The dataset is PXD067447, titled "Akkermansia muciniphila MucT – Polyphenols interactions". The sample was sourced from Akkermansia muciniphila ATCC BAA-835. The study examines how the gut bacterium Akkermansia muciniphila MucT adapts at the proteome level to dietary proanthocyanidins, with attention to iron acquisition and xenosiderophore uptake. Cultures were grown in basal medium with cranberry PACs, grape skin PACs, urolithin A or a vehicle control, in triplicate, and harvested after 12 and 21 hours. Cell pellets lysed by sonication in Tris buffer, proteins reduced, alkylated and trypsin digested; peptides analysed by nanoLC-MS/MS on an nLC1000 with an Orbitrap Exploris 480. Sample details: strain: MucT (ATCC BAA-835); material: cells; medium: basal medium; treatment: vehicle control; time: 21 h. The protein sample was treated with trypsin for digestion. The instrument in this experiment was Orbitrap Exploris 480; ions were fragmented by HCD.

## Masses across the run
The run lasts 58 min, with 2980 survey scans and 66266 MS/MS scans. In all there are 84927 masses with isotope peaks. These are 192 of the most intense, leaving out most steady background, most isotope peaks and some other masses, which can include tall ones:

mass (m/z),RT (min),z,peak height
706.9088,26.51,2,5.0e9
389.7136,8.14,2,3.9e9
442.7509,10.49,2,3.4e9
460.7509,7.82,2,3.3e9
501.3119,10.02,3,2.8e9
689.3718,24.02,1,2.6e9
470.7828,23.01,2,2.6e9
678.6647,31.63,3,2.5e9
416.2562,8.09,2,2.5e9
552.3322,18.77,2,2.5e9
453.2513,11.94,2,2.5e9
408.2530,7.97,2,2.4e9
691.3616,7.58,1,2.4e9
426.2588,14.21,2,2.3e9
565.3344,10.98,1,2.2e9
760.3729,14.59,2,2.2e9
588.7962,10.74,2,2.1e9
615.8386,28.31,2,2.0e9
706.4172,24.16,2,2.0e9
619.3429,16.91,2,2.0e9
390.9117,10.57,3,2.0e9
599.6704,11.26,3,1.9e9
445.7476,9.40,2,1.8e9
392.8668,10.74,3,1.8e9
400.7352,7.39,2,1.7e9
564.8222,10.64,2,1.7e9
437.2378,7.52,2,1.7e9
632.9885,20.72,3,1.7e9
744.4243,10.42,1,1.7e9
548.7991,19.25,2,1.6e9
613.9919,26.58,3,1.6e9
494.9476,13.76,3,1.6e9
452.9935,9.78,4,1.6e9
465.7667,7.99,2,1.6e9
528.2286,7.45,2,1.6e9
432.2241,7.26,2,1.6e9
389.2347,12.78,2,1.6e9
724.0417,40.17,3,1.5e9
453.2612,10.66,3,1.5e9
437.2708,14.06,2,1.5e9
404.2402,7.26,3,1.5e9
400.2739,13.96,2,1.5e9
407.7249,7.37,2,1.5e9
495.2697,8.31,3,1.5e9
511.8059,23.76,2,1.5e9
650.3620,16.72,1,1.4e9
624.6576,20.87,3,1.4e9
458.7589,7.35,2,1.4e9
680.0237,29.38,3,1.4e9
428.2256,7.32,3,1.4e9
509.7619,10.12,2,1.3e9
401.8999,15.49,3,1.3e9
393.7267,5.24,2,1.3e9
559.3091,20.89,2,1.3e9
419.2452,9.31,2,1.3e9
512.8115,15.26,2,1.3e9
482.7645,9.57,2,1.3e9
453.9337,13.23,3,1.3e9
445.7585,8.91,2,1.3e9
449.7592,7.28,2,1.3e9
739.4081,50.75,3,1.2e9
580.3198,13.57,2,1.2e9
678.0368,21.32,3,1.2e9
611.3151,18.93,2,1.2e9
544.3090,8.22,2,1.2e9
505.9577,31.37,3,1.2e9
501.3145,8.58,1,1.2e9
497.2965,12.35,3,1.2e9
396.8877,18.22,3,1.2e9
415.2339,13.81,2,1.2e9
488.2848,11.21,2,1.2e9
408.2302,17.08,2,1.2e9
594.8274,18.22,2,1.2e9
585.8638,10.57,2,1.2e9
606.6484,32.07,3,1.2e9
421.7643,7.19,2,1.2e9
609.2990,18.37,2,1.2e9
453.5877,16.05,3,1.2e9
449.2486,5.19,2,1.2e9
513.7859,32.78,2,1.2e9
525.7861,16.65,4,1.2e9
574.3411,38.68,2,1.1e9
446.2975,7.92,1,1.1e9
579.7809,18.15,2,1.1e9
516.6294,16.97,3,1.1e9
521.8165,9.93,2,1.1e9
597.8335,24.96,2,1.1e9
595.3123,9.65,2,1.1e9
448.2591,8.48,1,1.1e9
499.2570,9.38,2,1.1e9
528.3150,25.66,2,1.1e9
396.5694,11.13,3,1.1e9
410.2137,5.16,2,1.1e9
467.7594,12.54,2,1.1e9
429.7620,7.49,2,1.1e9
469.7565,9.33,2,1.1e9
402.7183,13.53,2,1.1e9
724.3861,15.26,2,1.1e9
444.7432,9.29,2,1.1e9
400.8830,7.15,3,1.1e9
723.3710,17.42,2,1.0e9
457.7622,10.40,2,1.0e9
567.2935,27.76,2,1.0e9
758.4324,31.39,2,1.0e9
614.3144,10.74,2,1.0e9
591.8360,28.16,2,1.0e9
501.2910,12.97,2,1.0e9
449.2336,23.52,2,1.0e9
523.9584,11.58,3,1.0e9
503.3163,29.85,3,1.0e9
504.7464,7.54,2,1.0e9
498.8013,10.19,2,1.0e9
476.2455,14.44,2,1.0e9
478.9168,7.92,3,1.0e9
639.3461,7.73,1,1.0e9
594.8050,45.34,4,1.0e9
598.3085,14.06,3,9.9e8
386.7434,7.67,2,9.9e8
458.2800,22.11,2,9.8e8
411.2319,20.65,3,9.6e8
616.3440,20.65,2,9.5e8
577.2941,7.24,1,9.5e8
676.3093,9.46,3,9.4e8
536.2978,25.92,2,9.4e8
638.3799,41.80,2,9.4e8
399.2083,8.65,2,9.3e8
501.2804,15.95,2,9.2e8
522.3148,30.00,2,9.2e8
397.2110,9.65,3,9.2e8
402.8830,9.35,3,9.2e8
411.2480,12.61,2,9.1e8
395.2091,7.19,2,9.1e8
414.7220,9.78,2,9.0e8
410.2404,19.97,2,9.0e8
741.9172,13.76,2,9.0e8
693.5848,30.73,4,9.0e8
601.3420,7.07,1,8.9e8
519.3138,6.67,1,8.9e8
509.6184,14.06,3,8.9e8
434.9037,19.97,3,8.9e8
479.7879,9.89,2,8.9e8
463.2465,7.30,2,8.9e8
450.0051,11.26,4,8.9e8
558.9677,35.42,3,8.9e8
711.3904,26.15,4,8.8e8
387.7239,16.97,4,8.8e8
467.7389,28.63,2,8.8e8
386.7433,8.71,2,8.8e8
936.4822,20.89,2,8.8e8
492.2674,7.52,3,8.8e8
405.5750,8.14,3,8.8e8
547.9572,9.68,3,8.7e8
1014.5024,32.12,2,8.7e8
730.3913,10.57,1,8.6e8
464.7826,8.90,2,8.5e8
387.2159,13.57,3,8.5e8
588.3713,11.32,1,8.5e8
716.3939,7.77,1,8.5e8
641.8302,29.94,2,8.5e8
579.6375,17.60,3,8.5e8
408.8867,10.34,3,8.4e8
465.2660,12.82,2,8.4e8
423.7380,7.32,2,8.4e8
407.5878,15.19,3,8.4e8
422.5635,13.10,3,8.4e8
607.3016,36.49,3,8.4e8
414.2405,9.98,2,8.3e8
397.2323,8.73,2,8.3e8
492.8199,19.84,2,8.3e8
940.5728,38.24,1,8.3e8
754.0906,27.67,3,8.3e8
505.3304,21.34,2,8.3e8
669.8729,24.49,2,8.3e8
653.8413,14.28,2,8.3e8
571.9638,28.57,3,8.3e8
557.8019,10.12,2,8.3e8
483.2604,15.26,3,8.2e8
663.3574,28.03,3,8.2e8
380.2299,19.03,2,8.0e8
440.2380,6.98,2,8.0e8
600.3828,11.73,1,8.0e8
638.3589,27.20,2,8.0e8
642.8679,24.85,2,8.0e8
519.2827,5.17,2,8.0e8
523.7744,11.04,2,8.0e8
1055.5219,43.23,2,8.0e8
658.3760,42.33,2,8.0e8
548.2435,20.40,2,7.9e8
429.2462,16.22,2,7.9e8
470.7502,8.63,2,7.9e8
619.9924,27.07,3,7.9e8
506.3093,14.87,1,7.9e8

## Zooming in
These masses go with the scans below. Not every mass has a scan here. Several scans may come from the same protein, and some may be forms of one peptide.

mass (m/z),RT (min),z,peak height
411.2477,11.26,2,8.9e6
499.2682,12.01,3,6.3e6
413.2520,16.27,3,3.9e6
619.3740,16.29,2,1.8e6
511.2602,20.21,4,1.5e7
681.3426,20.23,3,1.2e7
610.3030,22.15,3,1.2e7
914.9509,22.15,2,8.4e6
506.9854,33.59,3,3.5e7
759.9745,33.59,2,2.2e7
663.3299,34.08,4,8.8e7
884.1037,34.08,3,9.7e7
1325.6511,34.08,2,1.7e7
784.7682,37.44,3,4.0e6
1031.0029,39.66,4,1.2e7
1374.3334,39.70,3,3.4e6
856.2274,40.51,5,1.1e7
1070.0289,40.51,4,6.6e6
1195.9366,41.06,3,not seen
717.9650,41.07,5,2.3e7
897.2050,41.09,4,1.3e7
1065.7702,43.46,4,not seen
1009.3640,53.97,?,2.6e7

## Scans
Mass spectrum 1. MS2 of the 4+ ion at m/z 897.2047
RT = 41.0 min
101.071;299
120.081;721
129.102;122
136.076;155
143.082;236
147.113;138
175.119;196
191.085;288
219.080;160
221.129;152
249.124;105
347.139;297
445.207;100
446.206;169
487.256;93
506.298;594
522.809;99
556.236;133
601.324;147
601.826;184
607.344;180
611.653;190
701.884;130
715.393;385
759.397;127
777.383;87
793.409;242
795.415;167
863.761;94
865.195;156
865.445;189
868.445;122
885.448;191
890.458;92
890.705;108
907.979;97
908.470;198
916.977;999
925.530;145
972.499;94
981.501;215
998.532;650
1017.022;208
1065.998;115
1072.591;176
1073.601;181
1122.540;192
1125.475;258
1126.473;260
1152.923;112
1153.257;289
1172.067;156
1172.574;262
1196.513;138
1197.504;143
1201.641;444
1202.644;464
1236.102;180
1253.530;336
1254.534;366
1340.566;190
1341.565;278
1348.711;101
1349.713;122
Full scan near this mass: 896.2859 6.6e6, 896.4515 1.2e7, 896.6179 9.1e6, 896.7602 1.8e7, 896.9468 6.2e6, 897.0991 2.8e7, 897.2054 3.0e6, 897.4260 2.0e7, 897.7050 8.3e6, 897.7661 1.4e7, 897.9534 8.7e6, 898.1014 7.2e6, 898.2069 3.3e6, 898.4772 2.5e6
Fragment matches: 101.071 -> Imm-Q, 120.081 -> Imm-F, 175.119 -> y1, 221.129 -> a2, 249.124 -> b2, 445.207 -> internal-AEPF, 522.809 -> y8^2+, 556.236 -> internal-PTDNQ, 611.653 -> y16^3+, 701.884 -> y12^2+, 759.397 -> y13^2+, 777.383 -> b14^2+, 868.445 -> y15^2+, 885.448 -> b8, 907.979 -> y16-18^2+, 908.470 -> y16-17^2+, 916.977 -> y16^2+, 972.499 -> y17-18^2+, 981.501 -> y17^2+, 998.532 -> b9, 1017.022 -> y18^2+
Hits:
1. TFATVDHIIPTDNQAEPFADATADAMIRELRR - probable, 90%

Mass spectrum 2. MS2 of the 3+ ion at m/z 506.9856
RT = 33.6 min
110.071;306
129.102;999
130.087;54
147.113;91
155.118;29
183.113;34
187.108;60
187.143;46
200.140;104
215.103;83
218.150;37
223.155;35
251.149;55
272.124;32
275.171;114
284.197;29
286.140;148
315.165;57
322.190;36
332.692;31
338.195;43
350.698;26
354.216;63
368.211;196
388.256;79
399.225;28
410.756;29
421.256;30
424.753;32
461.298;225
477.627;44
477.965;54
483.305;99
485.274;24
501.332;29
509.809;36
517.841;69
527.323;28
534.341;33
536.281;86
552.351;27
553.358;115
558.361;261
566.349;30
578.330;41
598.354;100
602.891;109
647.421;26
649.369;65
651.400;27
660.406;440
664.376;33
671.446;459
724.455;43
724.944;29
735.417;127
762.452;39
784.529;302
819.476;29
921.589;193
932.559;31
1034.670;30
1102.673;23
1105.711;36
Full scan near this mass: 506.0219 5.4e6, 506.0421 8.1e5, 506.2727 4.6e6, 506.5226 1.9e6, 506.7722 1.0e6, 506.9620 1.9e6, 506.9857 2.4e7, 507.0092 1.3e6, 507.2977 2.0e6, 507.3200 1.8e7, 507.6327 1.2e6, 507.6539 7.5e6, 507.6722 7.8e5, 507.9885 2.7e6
Fragment matches: 110.071 -> Imm-H, 129.102 -> y1-18, 130.087 -> y1-17, 147.113 -> y1, 183.113 -> b2-17, 187.108 -> internal-DV-28, 200.140 -> b2, 215.103 -> internal-DV, 218.150 -> y2, 223.155 -> internal-LH-28, 251.149 -> internal-LH, 275.171 -> y3, 284.197 -> internal-VAL, 286.140 -> internal-DVA, 315.165 -> b3, 322.190 -> internal-ALH, 368.211 -> b7^2+, 388.256 -> y4, 399.225 -> internal-DVAL, 421.256 -> internal-VALH, 424.753 -> b8^2+, 461.298 -> y9^2+, 483.305 -> y14^3+, 485.274 -> b5, 509.809 -> b10^2+, 517.841 -> y10^2+, 553.358 -> y11^2+, 558.361 -> y6, 566.349 -> b11^2+, 598.354 -> b6, 602.891 -> y12^2+, 651.400 -> b13^2+, 660.406 -> y13^2+, 671.446 -> y7, 724.455 -> y14^2+, 735.417 -> b7, 784.529 -> y8, 921.589 -> y9, 1034.670 -> y10, 1105.711 -> y11
Hits:
1. AKDVALHIIGLLGAK - secure, 99%

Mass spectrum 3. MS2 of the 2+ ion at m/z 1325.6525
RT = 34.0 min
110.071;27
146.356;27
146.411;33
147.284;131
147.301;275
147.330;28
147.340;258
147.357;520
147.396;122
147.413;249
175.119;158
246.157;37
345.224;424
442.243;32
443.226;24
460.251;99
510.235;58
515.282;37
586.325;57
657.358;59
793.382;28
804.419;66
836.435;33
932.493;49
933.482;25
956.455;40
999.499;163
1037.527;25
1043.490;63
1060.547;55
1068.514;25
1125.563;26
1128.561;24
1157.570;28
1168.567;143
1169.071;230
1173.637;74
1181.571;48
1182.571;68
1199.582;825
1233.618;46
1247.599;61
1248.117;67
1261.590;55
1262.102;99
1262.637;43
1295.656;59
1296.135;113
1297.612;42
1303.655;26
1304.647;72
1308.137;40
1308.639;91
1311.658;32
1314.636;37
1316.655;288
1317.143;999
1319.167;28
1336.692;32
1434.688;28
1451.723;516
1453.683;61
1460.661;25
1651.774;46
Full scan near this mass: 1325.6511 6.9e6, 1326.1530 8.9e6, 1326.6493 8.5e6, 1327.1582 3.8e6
Fragment matches: 175.119 -> y1, 246.157 -> y2, 345.224 -> y3, 442.243 -> y4-18, 443.226 -> y4-17, 460.251 -> y4, 515.282 -> b5, 586.325 -> b6, 657.358 -> b7, 804.419 -> b8, 836.435 -> y7, 932.493 -> b9, 999.499 -> y8, 1060.547 -> b10, 1068.514 -> y18^2+, 1128.561 -> y9, 1168.567 -> y20^2+, 1169.071 -> y20^2+ isotope, 1173.637 -> b11, 1181.571 -> y10-18, 1182.571 -> y10-17, 1199.582 -> y10, 1261.590 -> y22^2+, 1262.102 -> y22^2+ isotope, 1316.655 -> prec-18^2+, 1317.143 -> prec-17^2+, 1336.692 -> b12, 1434.688 -> b13-17, 1451.723 -> b13, 1460.661 -> y12-17, 1651.774 -> b15
Hits:
1. KGESLAAFQQIYDAEYGYRDVAR - secure, 99%

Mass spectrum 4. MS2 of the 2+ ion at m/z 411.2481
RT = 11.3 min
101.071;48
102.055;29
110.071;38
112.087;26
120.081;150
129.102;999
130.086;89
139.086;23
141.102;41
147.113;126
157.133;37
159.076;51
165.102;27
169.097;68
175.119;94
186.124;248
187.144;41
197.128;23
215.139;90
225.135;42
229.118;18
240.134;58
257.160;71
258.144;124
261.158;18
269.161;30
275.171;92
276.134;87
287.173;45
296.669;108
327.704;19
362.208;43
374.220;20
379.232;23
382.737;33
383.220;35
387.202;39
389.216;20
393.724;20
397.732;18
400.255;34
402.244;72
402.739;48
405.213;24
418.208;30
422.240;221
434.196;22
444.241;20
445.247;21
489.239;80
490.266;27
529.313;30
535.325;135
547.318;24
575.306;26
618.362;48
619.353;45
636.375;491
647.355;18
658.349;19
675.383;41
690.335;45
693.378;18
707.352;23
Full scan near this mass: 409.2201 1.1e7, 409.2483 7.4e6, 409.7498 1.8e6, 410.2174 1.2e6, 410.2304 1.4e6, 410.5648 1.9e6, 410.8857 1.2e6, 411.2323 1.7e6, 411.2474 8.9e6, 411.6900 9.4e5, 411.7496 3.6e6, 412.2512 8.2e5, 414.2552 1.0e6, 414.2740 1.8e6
Fragment matches: 101.071 -> Imm-Q, 120.081 -> Imm-F, 129.102 -> y1-18, 130.086 -> y1-17, 147.113 -> y1, 169.097 -> b2-17, 186.124 -> b2, 187.144 -> internal-TL-28, 197.128 -> internal-TL-18, 215.139 -> internal-TL, 257.160 -> y2-18, 258.144 -> y2-17, 261.158 -> internal-LF, 269.161 -> b3-18, 275.171 -> y2, 276.134 -> internal-FQ, 287.173 -> b3, 362.208 -> internal-TLF, 374.220 -> y6-17^2+, 382.737 -> y6^2+, 389.216 -> internal-LFQ, 400.255 -> b4, 402.244 -> prec-18^2+, 405.213 -> y3-17, 422.240 -> y3, 490.266 -> internal-TLFQ, 529.313 -> b5-18, 535.325 -> y4, 547.318 -> b5, 618.362 -> y5-18, 636.375 -> y5, 658.349 -> b6-17, 675.383 -> b6
Hits:
1. GKTLFQK - secure, 99%

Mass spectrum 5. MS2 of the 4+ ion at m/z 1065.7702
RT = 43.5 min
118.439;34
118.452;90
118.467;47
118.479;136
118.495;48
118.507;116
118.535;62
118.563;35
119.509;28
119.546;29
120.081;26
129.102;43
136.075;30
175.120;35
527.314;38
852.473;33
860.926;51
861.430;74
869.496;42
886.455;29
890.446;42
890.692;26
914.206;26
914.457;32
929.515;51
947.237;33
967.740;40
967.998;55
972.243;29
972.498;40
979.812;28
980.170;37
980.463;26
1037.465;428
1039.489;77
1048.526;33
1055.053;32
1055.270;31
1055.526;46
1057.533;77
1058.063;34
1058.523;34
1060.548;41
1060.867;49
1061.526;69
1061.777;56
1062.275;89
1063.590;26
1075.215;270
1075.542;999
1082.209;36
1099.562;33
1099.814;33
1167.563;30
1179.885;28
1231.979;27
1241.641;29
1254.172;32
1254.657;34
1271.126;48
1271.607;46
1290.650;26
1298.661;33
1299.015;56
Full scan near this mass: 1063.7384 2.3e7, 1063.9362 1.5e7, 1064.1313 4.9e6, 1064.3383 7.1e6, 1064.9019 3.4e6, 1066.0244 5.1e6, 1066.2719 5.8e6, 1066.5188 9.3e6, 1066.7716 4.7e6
Fragment matches: 120.081 -> Imm-F, 136.075 -> Imm-Y, 175.120 -> y1, 527.314 -> y9^2+, 852.473 -> y7-17, 860.926 -> y15^2+, 861.430 -> y15^2+ isotope, 869.496 -> y7, 914.457 -> y24^3+, 1037.465 -> b9, 1039.489 -> y18-18^2+, 1048.526 -> y18^2+, 1061.526 -> prec-17^4+, 1061.777 -> prec-17^4+ isotope, 1075.215 -> y28^3+, 1075.542 -> y28^3+ isotope, 1167.563 -> y21-18^2+
Hits:
1. [Gln->pyro-Glu]-QRVENNPTDPQTRFELGQALFDCGNYTEAIPELQRAR - uncertain, 60%

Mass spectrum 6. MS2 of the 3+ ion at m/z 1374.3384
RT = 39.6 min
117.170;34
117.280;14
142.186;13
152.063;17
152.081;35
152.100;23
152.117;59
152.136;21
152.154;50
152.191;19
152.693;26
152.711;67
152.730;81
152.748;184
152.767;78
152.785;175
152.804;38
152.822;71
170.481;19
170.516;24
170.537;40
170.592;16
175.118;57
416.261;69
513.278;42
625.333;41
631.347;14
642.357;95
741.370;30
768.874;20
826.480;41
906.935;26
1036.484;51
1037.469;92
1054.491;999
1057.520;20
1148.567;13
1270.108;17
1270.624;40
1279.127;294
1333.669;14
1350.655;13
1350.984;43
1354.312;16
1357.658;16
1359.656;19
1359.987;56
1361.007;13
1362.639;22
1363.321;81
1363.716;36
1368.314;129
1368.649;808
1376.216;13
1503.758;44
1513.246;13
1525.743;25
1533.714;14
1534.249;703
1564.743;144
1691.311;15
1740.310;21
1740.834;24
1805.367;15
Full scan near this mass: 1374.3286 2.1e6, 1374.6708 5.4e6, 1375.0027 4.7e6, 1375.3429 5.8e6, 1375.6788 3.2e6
Fragment matches: 175.118 -> y1, 416.261 -> y3, 513.278 -> b4, 625.333 -> y5-17, 642.357 -> y5, 741.370 -> b6, 768.874 -> b13^2+, 826.480 -> y7, 906.935 -> b15^2+, 1036.484 -> b9-18, 1037.469 -> b9-17, 1054.491 -> b9, 1270.108 -> b22-18^2+, 1270.624 -> b22-17^2+, 1279.127 -> b22^2+, 1333.669 -> y11, 1362.639 -> b12-18, 1368.314 -> prec-18^3+, 1368.649 -> prec-17^3+, 1525.743 -> y26-17^2+, 1534.249 -> y26^2+, 1564.743 -> y13, 1740.310 -> b30^2+
Hits:
1. QRVENNPTDPQTRFELGQALFDC[Propionamide]GNYTEAIPELQR - uncertain, 40%

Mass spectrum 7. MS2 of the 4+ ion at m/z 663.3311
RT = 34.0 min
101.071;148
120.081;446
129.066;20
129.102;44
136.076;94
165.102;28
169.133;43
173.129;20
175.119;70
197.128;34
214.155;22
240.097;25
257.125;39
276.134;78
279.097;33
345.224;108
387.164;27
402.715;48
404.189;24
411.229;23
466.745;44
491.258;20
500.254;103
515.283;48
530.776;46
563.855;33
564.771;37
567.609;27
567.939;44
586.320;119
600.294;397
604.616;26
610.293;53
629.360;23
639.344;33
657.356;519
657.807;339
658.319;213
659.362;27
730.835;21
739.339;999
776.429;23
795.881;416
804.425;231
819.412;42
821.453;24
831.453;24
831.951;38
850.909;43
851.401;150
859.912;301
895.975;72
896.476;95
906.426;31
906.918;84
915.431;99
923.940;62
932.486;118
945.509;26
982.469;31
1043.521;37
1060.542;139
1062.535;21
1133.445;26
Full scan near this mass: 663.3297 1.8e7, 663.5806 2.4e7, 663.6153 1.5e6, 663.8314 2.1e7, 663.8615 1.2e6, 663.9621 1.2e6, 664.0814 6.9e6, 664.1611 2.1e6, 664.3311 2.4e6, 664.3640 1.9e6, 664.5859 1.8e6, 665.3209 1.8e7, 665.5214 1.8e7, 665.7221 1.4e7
The same neutral mass as scan 3, in a different charge state and at about the same time. Shared peaks include that scan's b5, b6, b7, b8, b9, b10, y1 and y3.
Fragment matches: 101.071 -> Imm-Q, 120.081 -> Imm-F, 136.076 -> Imm-Y, 175.119 -> y1, 257.125 -> internal-QQ, 276.134 -> internal-FQ, 279.097 -> internal-YD, 345.224 -> y3, 402.715 -> b8^2+, 466.745 -> b9^2+, 500.254 -> y8^2+, 515.283 -> b5, 530.776 -> b10^2+, 564.771 -> y9^2+, 586.320 -> b6, 600.294 -> y10^2+, 629.360 -> a7, 639.344 -> b7-18, 657.356 -> b7, 657.807 -> y11^2+, 739.339 -> y12^2+, 776.429 -> a8, 795.881 -> y13^2+, 804.425 -> b8, 819.412 -> y7-17, 850.909 -> y14-18^2+, 851.401 -> y14-17^2+, 859.912 -> y14^2+, 915.431 -> y15-17^2+, 923.940 -> y15^2+, 932.486 -> b9, 982.469 -> y8-17, 1043.521 -> b10-17, 1060.542 -> b10
Hits:
1. KGESLAAFQQIYDAEYGYRDVAR - secure, 99%

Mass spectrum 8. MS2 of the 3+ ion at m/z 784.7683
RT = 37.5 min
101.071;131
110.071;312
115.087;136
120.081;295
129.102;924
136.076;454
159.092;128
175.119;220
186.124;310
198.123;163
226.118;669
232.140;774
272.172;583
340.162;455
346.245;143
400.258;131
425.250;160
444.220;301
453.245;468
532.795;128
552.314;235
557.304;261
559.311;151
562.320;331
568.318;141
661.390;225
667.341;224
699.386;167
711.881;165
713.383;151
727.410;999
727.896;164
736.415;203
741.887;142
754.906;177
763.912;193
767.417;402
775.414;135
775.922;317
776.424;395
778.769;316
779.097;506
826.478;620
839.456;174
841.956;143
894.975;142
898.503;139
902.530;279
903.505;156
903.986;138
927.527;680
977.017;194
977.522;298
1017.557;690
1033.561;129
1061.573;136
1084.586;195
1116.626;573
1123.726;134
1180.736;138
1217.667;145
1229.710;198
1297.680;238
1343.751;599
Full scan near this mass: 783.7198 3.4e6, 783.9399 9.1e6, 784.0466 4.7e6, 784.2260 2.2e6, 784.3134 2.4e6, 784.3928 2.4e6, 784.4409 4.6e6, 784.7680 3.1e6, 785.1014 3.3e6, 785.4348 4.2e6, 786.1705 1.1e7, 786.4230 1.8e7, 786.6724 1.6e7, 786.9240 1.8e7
Fragment matches: 101.071 -> Imm-Q, 110.071 -> Imm-H, 120.081 -> Imm-F, 159.092 -> Imm-W, 175.119 -> y1, 186.124 -> b2, 232.140 -> y2, 400.258 -> b4, 444.220 -> y4, 532.795 -> y10^2+, 557.304 -> y5, 559.311 -> y11-18^2+, 568.318 -> y11^2+, 713.383 -> b12^2+, 727.410 -> y7, 754.906 -> b13-18^2+, 763.912 -> b13^2+, 775.414 -> y14^2+, 778.769 -> prec-18^3+, 779.097 -> prec-17^3+, 826.478 -> y8, 839.456 -> y15^2+, 841.956 -> b15^2+, 894.975 -> y16-17^2+, 898.503 -> b16^2+, 927.527 -> y9, 977.017 -> y17^2+, 977.522 -> y17^2+ isotope, 1033.561 -> y18^2+, 1217.667 -> b10
Hits:
1. GKTLFQKIWDAHTVGILPDGR - secure, 99%

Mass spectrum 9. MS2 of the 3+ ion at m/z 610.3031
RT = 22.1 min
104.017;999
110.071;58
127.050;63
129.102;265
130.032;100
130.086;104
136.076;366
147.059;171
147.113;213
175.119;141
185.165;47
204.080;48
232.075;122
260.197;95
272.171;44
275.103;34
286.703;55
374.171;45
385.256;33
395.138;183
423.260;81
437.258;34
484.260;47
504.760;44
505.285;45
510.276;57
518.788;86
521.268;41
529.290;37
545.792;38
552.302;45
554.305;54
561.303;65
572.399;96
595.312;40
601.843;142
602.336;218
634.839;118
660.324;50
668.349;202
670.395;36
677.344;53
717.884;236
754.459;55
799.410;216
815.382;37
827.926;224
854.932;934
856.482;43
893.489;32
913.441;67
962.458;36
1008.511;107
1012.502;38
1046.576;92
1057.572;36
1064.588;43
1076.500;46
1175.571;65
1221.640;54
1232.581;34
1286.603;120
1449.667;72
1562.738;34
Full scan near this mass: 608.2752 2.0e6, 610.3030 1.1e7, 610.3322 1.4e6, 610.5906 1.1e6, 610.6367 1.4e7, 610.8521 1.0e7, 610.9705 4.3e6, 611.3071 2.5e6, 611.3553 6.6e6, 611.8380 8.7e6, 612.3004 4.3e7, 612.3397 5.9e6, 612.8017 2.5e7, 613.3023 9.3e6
Fragment matches: 129.102 -> y1-18, 130.086 -> y1-17, 136.076 -> Imm-Y, 147.059 -> a1, 147.113 -> y1, 204.080 -> a2, 232.075 -> b2, 260.197 -> y2, 395.138 -> b3, 423.260 -> y3, 505.285 -> y8^2+, 552.302 -> y4, 668.349 -> y11^2+, 717.884 -> y12^2+, 799.410 -> y13^2+, 827.926 -> y14^2+, 1221.640 -> y10
Hits:
1. C[Propionamide]GYVNPDRTTVEYIK - probable, 90%

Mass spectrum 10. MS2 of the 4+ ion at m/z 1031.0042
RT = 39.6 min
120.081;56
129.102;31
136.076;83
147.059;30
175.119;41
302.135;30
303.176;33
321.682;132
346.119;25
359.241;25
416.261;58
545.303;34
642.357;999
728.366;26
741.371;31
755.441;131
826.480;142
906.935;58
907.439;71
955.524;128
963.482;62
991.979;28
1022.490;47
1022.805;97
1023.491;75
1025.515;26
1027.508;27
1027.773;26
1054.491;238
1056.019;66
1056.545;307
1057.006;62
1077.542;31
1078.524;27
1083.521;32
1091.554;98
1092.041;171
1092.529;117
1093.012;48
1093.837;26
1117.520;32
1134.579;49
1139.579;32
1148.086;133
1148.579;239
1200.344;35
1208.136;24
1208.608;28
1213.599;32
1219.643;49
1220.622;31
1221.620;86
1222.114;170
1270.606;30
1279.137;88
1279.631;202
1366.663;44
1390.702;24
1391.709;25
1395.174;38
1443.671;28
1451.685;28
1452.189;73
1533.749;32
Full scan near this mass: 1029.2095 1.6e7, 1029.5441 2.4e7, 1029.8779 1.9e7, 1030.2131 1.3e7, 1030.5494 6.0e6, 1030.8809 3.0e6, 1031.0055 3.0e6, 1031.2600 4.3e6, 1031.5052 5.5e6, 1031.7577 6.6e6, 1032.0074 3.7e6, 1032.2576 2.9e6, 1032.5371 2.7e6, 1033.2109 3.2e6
Fragment matches: 120.081 -> Imm-F, 136.076 -> Imm-Y, 175.119 -> y1, 302.135 -> internal-TEA, 303.176 -> y2, 321.682 -> y5^2+, 346.119 -> internal-C[Propionamide]GN, 416.261 -> y3, 545.303 -> y4, 642.357 -> y5, 741.371 -> b6, 755.441 -> y6, 826.480 -> y7, 906.935 -> b15^2+, 907.439 -> b15^2+ isotope, 955.524 -> y8, 963.482 -> b16^2+, 991.979 -> b17^2+, 1022.490 -> b26^3+, 1054.491 -> b9, 1056.019 -> b18^2+, 1091.554 -> b19^2+, 1139.579 -> b20-17^2+, 1148.086 -> b20^2+, 1148.579 -> b20^2+ isotope, 1219.643 -> y10, 1221.620 -> b21^2+, 1222.114 -> b21^2+ isotope, 1270.606 -> b22-17^2+, 1279.137 -> b22^2+, 1279.631 -> y33^3+, 1390.702 -> y12, 1391.709 -> y12 isotope, 1451.685 -> b25^2+, 1452.189 -> b25^2+ isotope
Hits:
1. QRVENNPTDPQTRFELGQALFDC[Propionamide]GNYTEAIPELQR - probable, 85%

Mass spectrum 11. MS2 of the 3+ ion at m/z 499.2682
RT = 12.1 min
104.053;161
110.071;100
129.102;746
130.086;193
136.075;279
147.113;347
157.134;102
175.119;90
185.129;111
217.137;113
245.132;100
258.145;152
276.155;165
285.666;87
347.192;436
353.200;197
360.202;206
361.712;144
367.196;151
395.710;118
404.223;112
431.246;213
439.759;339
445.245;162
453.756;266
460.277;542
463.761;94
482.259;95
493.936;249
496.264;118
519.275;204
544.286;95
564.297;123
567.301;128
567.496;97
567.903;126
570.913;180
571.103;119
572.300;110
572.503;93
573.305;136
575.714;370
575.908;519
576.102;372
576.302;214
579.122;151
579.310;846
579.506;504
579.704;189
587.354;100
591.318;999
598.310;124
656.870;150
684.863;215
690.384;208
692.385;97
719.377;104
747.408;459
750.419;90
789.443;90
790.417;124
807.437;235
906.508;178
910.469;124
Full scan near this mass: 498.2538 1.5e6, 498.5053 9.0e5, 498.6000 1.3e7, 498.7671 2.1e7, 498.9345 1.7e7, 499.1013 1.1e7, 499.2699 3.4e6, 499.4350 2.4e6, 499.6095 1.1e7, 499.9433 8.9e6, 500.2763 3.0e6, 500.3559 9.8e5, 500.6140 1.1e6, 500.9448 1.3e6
Fragment matches: 104.053 -> Imm-M, 129.102 -> y1-18, 130.086 -> y1-17, 136.075 -> Imm-Y, 147.113 -> y1, 258.145 -> y2-18, 276.155 -> y2, 367.196 -> y6^2+, 519.275 -> b4
Hits:
1. EILYMIGLLC[Propionamide]EK - outside chance, 25%
2. FLNDRLANYLEK - outside chance, 20%
Different peptides fit this precursor.

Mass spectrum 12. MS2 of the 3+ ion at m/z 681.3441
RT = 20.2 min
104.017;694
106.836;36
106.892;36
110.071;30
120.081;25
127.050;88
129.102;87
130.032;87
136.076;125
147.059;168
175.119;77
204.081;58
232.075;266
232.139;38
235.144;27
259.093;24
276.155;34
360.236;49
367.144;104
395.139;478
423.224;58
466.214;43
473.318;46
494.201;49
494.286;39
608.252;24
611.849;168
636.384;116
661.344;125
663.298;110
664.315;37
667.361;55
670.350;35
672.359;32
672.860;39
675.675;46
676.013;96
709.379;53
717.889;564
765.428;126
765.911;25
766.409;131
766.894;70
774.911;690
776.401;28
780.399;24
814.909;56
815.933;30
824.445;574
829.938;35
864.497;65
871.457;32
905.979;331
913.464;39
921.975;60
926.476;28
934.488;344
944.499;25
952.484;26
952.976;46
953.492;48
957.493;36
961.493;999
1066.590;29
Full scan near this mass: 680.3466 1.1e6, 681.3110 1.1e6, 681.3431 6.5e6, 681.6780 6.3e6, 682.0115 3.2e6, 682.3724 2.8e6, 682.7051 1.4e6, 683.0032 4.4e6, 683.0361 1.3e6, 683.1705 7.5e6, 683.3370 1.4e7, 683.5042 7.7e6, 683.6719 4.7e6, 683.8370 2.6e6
Against scan 9, the neutral mass is about 213.12 Da heavier. Shared peaks include scan 9's b2 and b3. Shifted by that mass, divided by the ion's charge: that scan's y1 to 360.236 (y3 here), y2 to 473.318 (y4 here), y3 to 636.384 (y5 here), y4 to 765.428 (y6 here), y8^2+ to 611.849 (y10^2+ here).
Fragment matches: 136.076 -> Imm-Y, 147.059 -> a1, 175.119 -> y1, 204.081 -> a2, 232.075 -> b2, 232.139 -> y2, 360.236 -> y3, 367.144 -> a3, 395.139 -> b3, 473.318 -> y4, 608.252 -> b5, 611.849 -> y10^2+, 636.384 -> y5, 670.350 -> internal-PDRTTV, 709.379 -> y12-17^2+, 717.889 -> y12^2+, 765.428 -> y6, 765.911 -> y13-18^2+, 774.911 -> y13^2+, 815.933 -> y14-17^2+, 824.445 -> y14^2+, 864.497 -> y7, 905.979 -> y15^2+, 934.488 -> y16^2+, 1066.590 -> y9
Hits:
1. C[Propionamide]GYVNPDRTTVEYIKGR - probable, 90%

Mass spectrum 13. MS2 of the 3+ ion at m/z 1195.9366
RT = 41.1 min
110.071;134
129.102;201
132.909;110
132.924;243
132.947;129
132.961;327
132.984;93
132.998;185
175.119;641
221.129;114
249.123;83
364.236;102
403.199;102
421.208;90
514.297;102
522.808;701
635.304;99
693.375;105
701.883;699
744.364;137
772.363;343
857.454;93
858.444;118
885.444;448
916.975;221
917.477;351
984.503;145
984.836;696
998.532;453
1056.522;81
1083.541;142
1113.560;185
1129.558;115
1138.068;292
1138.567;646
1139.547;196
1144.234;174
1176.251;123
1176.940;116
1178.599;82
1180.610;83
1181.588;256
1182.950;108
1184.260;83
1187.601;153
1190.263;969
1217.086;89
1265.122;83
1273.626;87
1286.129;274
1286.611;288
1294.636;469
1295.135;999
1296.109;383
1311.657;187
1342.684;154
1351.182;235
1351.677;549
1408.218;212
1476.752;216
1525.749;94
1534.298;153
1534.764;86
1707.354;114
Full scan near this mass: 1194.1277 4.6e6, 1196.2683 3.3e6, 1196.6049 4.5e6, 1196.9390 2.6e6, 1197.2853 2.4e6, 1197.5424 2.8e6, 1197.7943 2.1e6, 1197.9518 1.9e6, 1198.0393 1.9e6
Same neutral mass as scan 1, in a different charge state and at about the same time. Recurring here: scan 1's b2, b8, b9, y1, y8^2+, y12^2+ and y16^2+.
Fragment matches: 110.071 -> Imm-H, 175.119 -> y1, 221.129 -> a2, 249.123 -> b2, 364.236 -> internal-HII, 403.199 -> b4-18, 421.208 -> b4, 514.297 -> y8-17^2+, 522.808 -> y8^2+, 635.304 -> b6, 693.375 -> y12-17^2+, 701.883 -> y12^2+, 744.364 -> a7, 772.363 -> b7, 857.454 -> a8, 885.444 -> b8, 916.975 -> y16^2+, 917.477 -> y16^2+ isotope, 998.532 -> b9, 1129.558 -> y20-17^2+, 1138.068 -> y20^2+, 1138.567 -> y20^2+ isotope, 1190.263 -> prec-17^3+, 1294.636 -> y23^2+, 1295.135 -> y23^2+ isotope, 1311.657 -> b12, 1351.182 -> y24^2+, 1351.677 -> y24^2+ isotope
Hits:
1. TFATVDHIIPTDNQAEPFADATADAMIRELRR - probable, 90%

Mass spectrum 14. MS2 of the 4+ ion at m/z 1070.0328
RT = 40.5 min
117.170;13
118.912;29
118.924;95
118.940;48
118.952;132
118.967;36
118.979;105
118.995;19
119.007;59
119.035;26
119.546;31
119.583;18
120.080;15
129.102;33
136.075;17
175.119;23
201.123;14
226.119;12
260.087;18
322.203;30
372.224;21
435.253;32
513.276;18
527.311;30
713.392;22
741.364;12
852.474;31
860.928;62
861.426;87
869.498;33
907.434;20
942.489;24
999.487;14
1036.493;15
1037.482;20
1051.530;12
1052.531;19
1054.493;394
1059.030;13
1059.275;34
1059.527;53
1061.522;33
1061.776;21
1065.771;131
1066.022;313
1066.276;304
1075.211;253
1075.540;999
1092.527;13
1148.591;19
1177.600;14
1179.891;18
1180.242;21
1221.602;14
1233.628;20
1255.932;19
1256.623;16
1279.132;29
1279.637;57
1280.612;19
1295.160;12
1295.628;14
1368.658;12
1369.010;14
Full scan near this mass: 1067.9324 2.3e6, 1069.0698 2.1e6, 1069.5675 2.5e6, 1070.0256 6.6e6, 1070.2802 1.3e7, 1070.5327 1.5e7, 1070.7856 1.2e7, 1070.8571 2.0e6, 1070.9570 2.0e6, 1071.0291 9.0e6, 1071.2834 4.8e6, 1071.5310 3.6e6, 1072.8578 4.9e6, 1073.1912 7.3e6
Relative to scan 10, this peptide measures about 156.11 Da heavier. The peaks in common include scan 10's b6, b9, b21^2+, b22^2+ and y1.
Fragment matches: 120.080 -> Imm-F, 136.075 -> Imm-Y, 175.119 -> y1, 226.119 -> internal-PQ, 322.203 -> y5^2+, 435.253 -> y7^2+, 513.276 -> b4, 527.311 -> y9^2+, 741.364 -> b6, 852.474 -> y7-17, 860.928 -> y15^2+, 861.426 -> y15^2+ isotope, 869.498 -> y7, 1036.493 -> b9-18, 1037.482 -> b9-17, 1054.493 -> b9, 1065.771 -> prec-17^4+, 1066.022 -> prec-17^4+ isotope, 1066.276 -> prec-17^4+ 2nd isotope, 1075.211 -> y28^3+, 1221.602 -> b21^2+, 1279.132 -> b22^2+, 1279.637 -> b22^2+ isotope
Hits:
1. QRVENNPTDPQTRFELGQALFDCGNYTEAIPELQRAR - probable, 90%

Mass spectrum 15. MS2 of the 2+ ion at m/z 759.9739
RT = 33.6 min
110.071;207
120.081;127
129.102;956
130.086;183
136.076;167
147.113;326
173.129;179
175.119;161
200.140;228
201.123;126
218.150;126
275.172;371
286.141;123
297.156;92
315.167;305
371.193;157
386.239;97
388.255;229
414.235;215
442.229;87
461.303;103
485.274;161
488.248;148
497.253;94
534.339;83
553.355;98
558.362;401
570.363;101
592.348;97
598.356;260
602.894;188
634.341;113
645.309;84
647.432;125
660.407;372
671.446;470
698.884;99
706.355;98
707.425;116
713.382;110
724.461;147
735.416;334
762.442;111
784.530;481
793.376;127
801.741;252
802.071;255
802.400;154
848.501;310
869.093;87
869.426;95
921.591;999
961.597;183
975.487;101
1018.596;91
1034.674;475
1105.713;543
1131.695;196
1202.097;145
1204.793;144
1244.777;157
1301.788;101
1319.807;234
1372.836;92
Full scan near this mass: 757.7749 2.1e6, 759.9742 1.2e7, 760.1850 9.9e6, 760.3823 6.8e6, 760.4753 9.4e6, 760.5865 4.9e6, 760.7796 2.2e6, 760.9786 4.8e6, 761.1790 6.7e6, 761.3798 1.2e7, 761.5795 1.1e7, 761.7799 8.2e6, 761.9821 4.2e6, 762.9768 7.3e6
Same neutral mass as scan 2, in a different charge state and at about the same time. Recurring here: that scan's y9, y9^2+, y10, y11, y11^2+, y12^2+, y13^2+ and y14^2+.
Fragment matches: 110.071 -> Imm-H, 129.102 -> y1-18, 130.086 -> y1-17, 147.113 -> y1, 200.140 -> b2, 201.123 -> y2-17, 218.150 -> y2, 275.172 -> y3, 286.141 -> internal-DVA, 297.156 -> b3-18, 315.167 -> b3, 386.239 -> a4, 388.255 -> y4, 414.235 -> b4, 461.303 -> y9^2+, 485.274 -> b5, 553.355 -> y11^2+, 558.362 -> y6, 570.363 -> a6, 598.356 -> b6, 602.894 -> y12^2+, 660.407 -> y13^2+, 671.446 -> y7, 707.425 -> a7, 724.461 -> y14^2+, 735.416 -> b7, 784.530 -> y8, 848.501 -> b8, 921.591 -> y9, 1018.596 -> b10, 1034.674 -> y10, 1105.713 -> y11, 1131.695 -> b11, 1244.777 -> b12, 1301.788 -> b13, 1319.807 -> y13, 1372.836 -> b14
Hits:
1. AKDVALHIIGLLGAK - secure, 99%

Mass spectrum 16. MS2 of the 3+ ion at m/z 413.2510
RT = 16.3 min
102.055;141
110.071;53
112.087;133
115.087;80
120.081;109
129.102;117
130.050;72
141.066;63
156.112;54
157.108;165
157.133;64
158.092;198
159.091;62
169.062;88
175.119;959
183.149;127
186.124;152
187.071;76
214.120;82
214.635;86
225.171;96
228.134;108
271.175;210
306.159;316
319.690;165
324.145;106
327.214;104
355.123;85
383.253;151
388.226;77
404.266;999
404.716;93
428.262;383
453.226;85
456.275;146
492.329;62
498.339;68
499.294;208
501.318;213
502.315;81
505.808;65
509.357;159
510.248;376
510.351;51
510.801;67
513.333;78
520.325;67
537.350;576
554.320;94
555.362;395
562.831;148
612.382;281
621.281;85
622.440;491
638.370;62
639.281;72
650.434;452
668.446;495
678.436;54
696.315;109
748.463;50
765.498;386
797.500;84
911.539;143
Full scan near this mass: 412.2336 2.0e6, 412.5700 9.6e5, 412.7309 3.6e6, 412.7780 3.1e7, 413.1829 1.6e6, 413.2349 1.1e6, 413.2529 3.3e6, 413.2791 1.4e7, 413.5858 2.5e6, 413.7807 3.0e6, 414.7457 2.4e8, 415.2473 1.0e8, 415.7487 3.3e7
Fragment matches: 112.087 -> Imm-R-17, 157.108 -> y1-18, 158.092 -> y1-17, 175.119 -> y1, 214.635 -> y4^2+, 228.134 -> b2, 428.262 -> y4, 456.275 -> y9^2+, 499.294 -> y5, 505.808 -> y10^2+, 554.320 -> y11-17^2+, 562.831 -> y11^2+, 612.382 -> y6, 797.500 -> y8, 911.539 -> y9
Hits:
1. INVNGKLAPGVR - secure, 99%
Likely also present: RLGPILR [z=2] - 327.214 -> b3, 498.339 -> y4, 537.350 -> b5, 555.362 -> y5, 650.434 -> b6, 668.446 -> y6

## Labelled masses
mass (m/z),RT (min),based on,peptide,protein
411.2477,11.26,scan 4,GKTLFQK,leuC
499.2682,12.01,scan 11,EILYMIGLLC[Propionamide]EK (only a guess),"Tetratricopeptide repeat protein (B2UKZ2), if the peptide is right"
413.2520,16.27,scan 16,INVNGKLAPGVR,leuC
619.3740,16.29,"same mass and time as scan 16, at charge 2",INVNGKLAPGVR,leuC
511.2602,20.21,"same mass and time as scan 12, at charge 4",C[Propionamide]GYVNPDRTTVEYIKGR,leuC
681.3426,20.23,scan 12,C[Propionamide]GYVNPDRTTVEYIKGR,leuC
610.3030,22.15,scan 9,C[Propionamide]GYVNPDRTTVEYIK,leuC
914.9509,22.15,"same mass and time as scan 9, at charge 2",C[Propionamide]GYVNPDRTTVEYIK,leuC
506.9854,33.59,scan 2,AKDVALHIIGLLGAK,leuC
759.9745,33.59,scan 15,AKDVALHIIGLLGAK,leuC
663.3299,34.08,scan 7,KGESLAAFQQIYDAEYGYRDVAR,Tetratricopeptide repeat protein (B2UKZ2)
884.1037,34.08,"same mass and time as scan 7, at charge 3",KGESLAAFQQIYDAEYGYRDVAR,Tetratricopeptide repeat protein (B2UKZ2)
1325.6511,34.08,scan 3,KGESLAAFQQIYDAEYGYRDVAR,Tetratricopeptide repeat protein (B2UKZ2)
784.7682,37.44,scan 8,GKTLFQKIWDAHTVGILPDGR,leuC
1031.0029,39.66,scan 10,QRVENNPTDPQTRFELGQALFDC[Propionamide]GNYTEAIPELQR,Tetratricopeptide repeat protein (B2UKZ2)
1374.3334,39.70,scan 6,QRVENNPTDPQTRFELGQALFDC[Propionamide]GNYTEAIPELQR (only a guess),"Tetratricopeptide repeat protein (B2UKZ2), if the peptide is right"
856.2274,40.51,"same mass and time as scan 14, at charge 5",QRVENNPTDPQTRFELGQALFDCGNYTEAIPELQRAR,Tetratricopeptide repeat protein (B2UKZ2)
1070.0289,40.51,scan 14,QRVENNPTDPQTRFELGQALFDCGNYTEAIPELQRAR,Tetratricopeptide repeat protein (B2UKZ2)
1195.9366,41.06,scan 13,TFATVDHIIPTDNQAEPFADATADAMIRELRR,leuC
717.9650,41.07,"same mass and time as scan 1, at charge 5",TFATVDHIIPTDNQAEPFADATADAMIRELRR,leuC
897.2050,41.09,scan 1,TFATVDHIIPTDNQAEPFADATADAMIRELRR,leuC
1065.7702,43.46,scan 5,[Gln->pyro-Glu]-QRVENNPTDPQTRFELGQALFDCGNYTEAIPELQRAR (uncertain),"Tetratricopeptide repeat protein (B2UKZ2), if the peptide is right"
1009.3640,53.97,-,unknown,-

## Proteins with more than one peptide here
- Scans 1, 2, 4, 8, 9, 12, 13, 15 and 16: 7 peptides of 3-isopropylmalate dehydratase large subunit (leuC, B2UPW8). These scans cover residues 2-22, 57-88, 168-194 and 230-246 of its 470 residues.
- Scans 3, 7, 10 and 14: 3 peptides of Tetratricopeptide repeat protein (Amuc_1443, B2UKZ2). These scans cover residues 333-369 and 430-452 of its 460 residues. Scans 5, 6 and 11 may belong here too.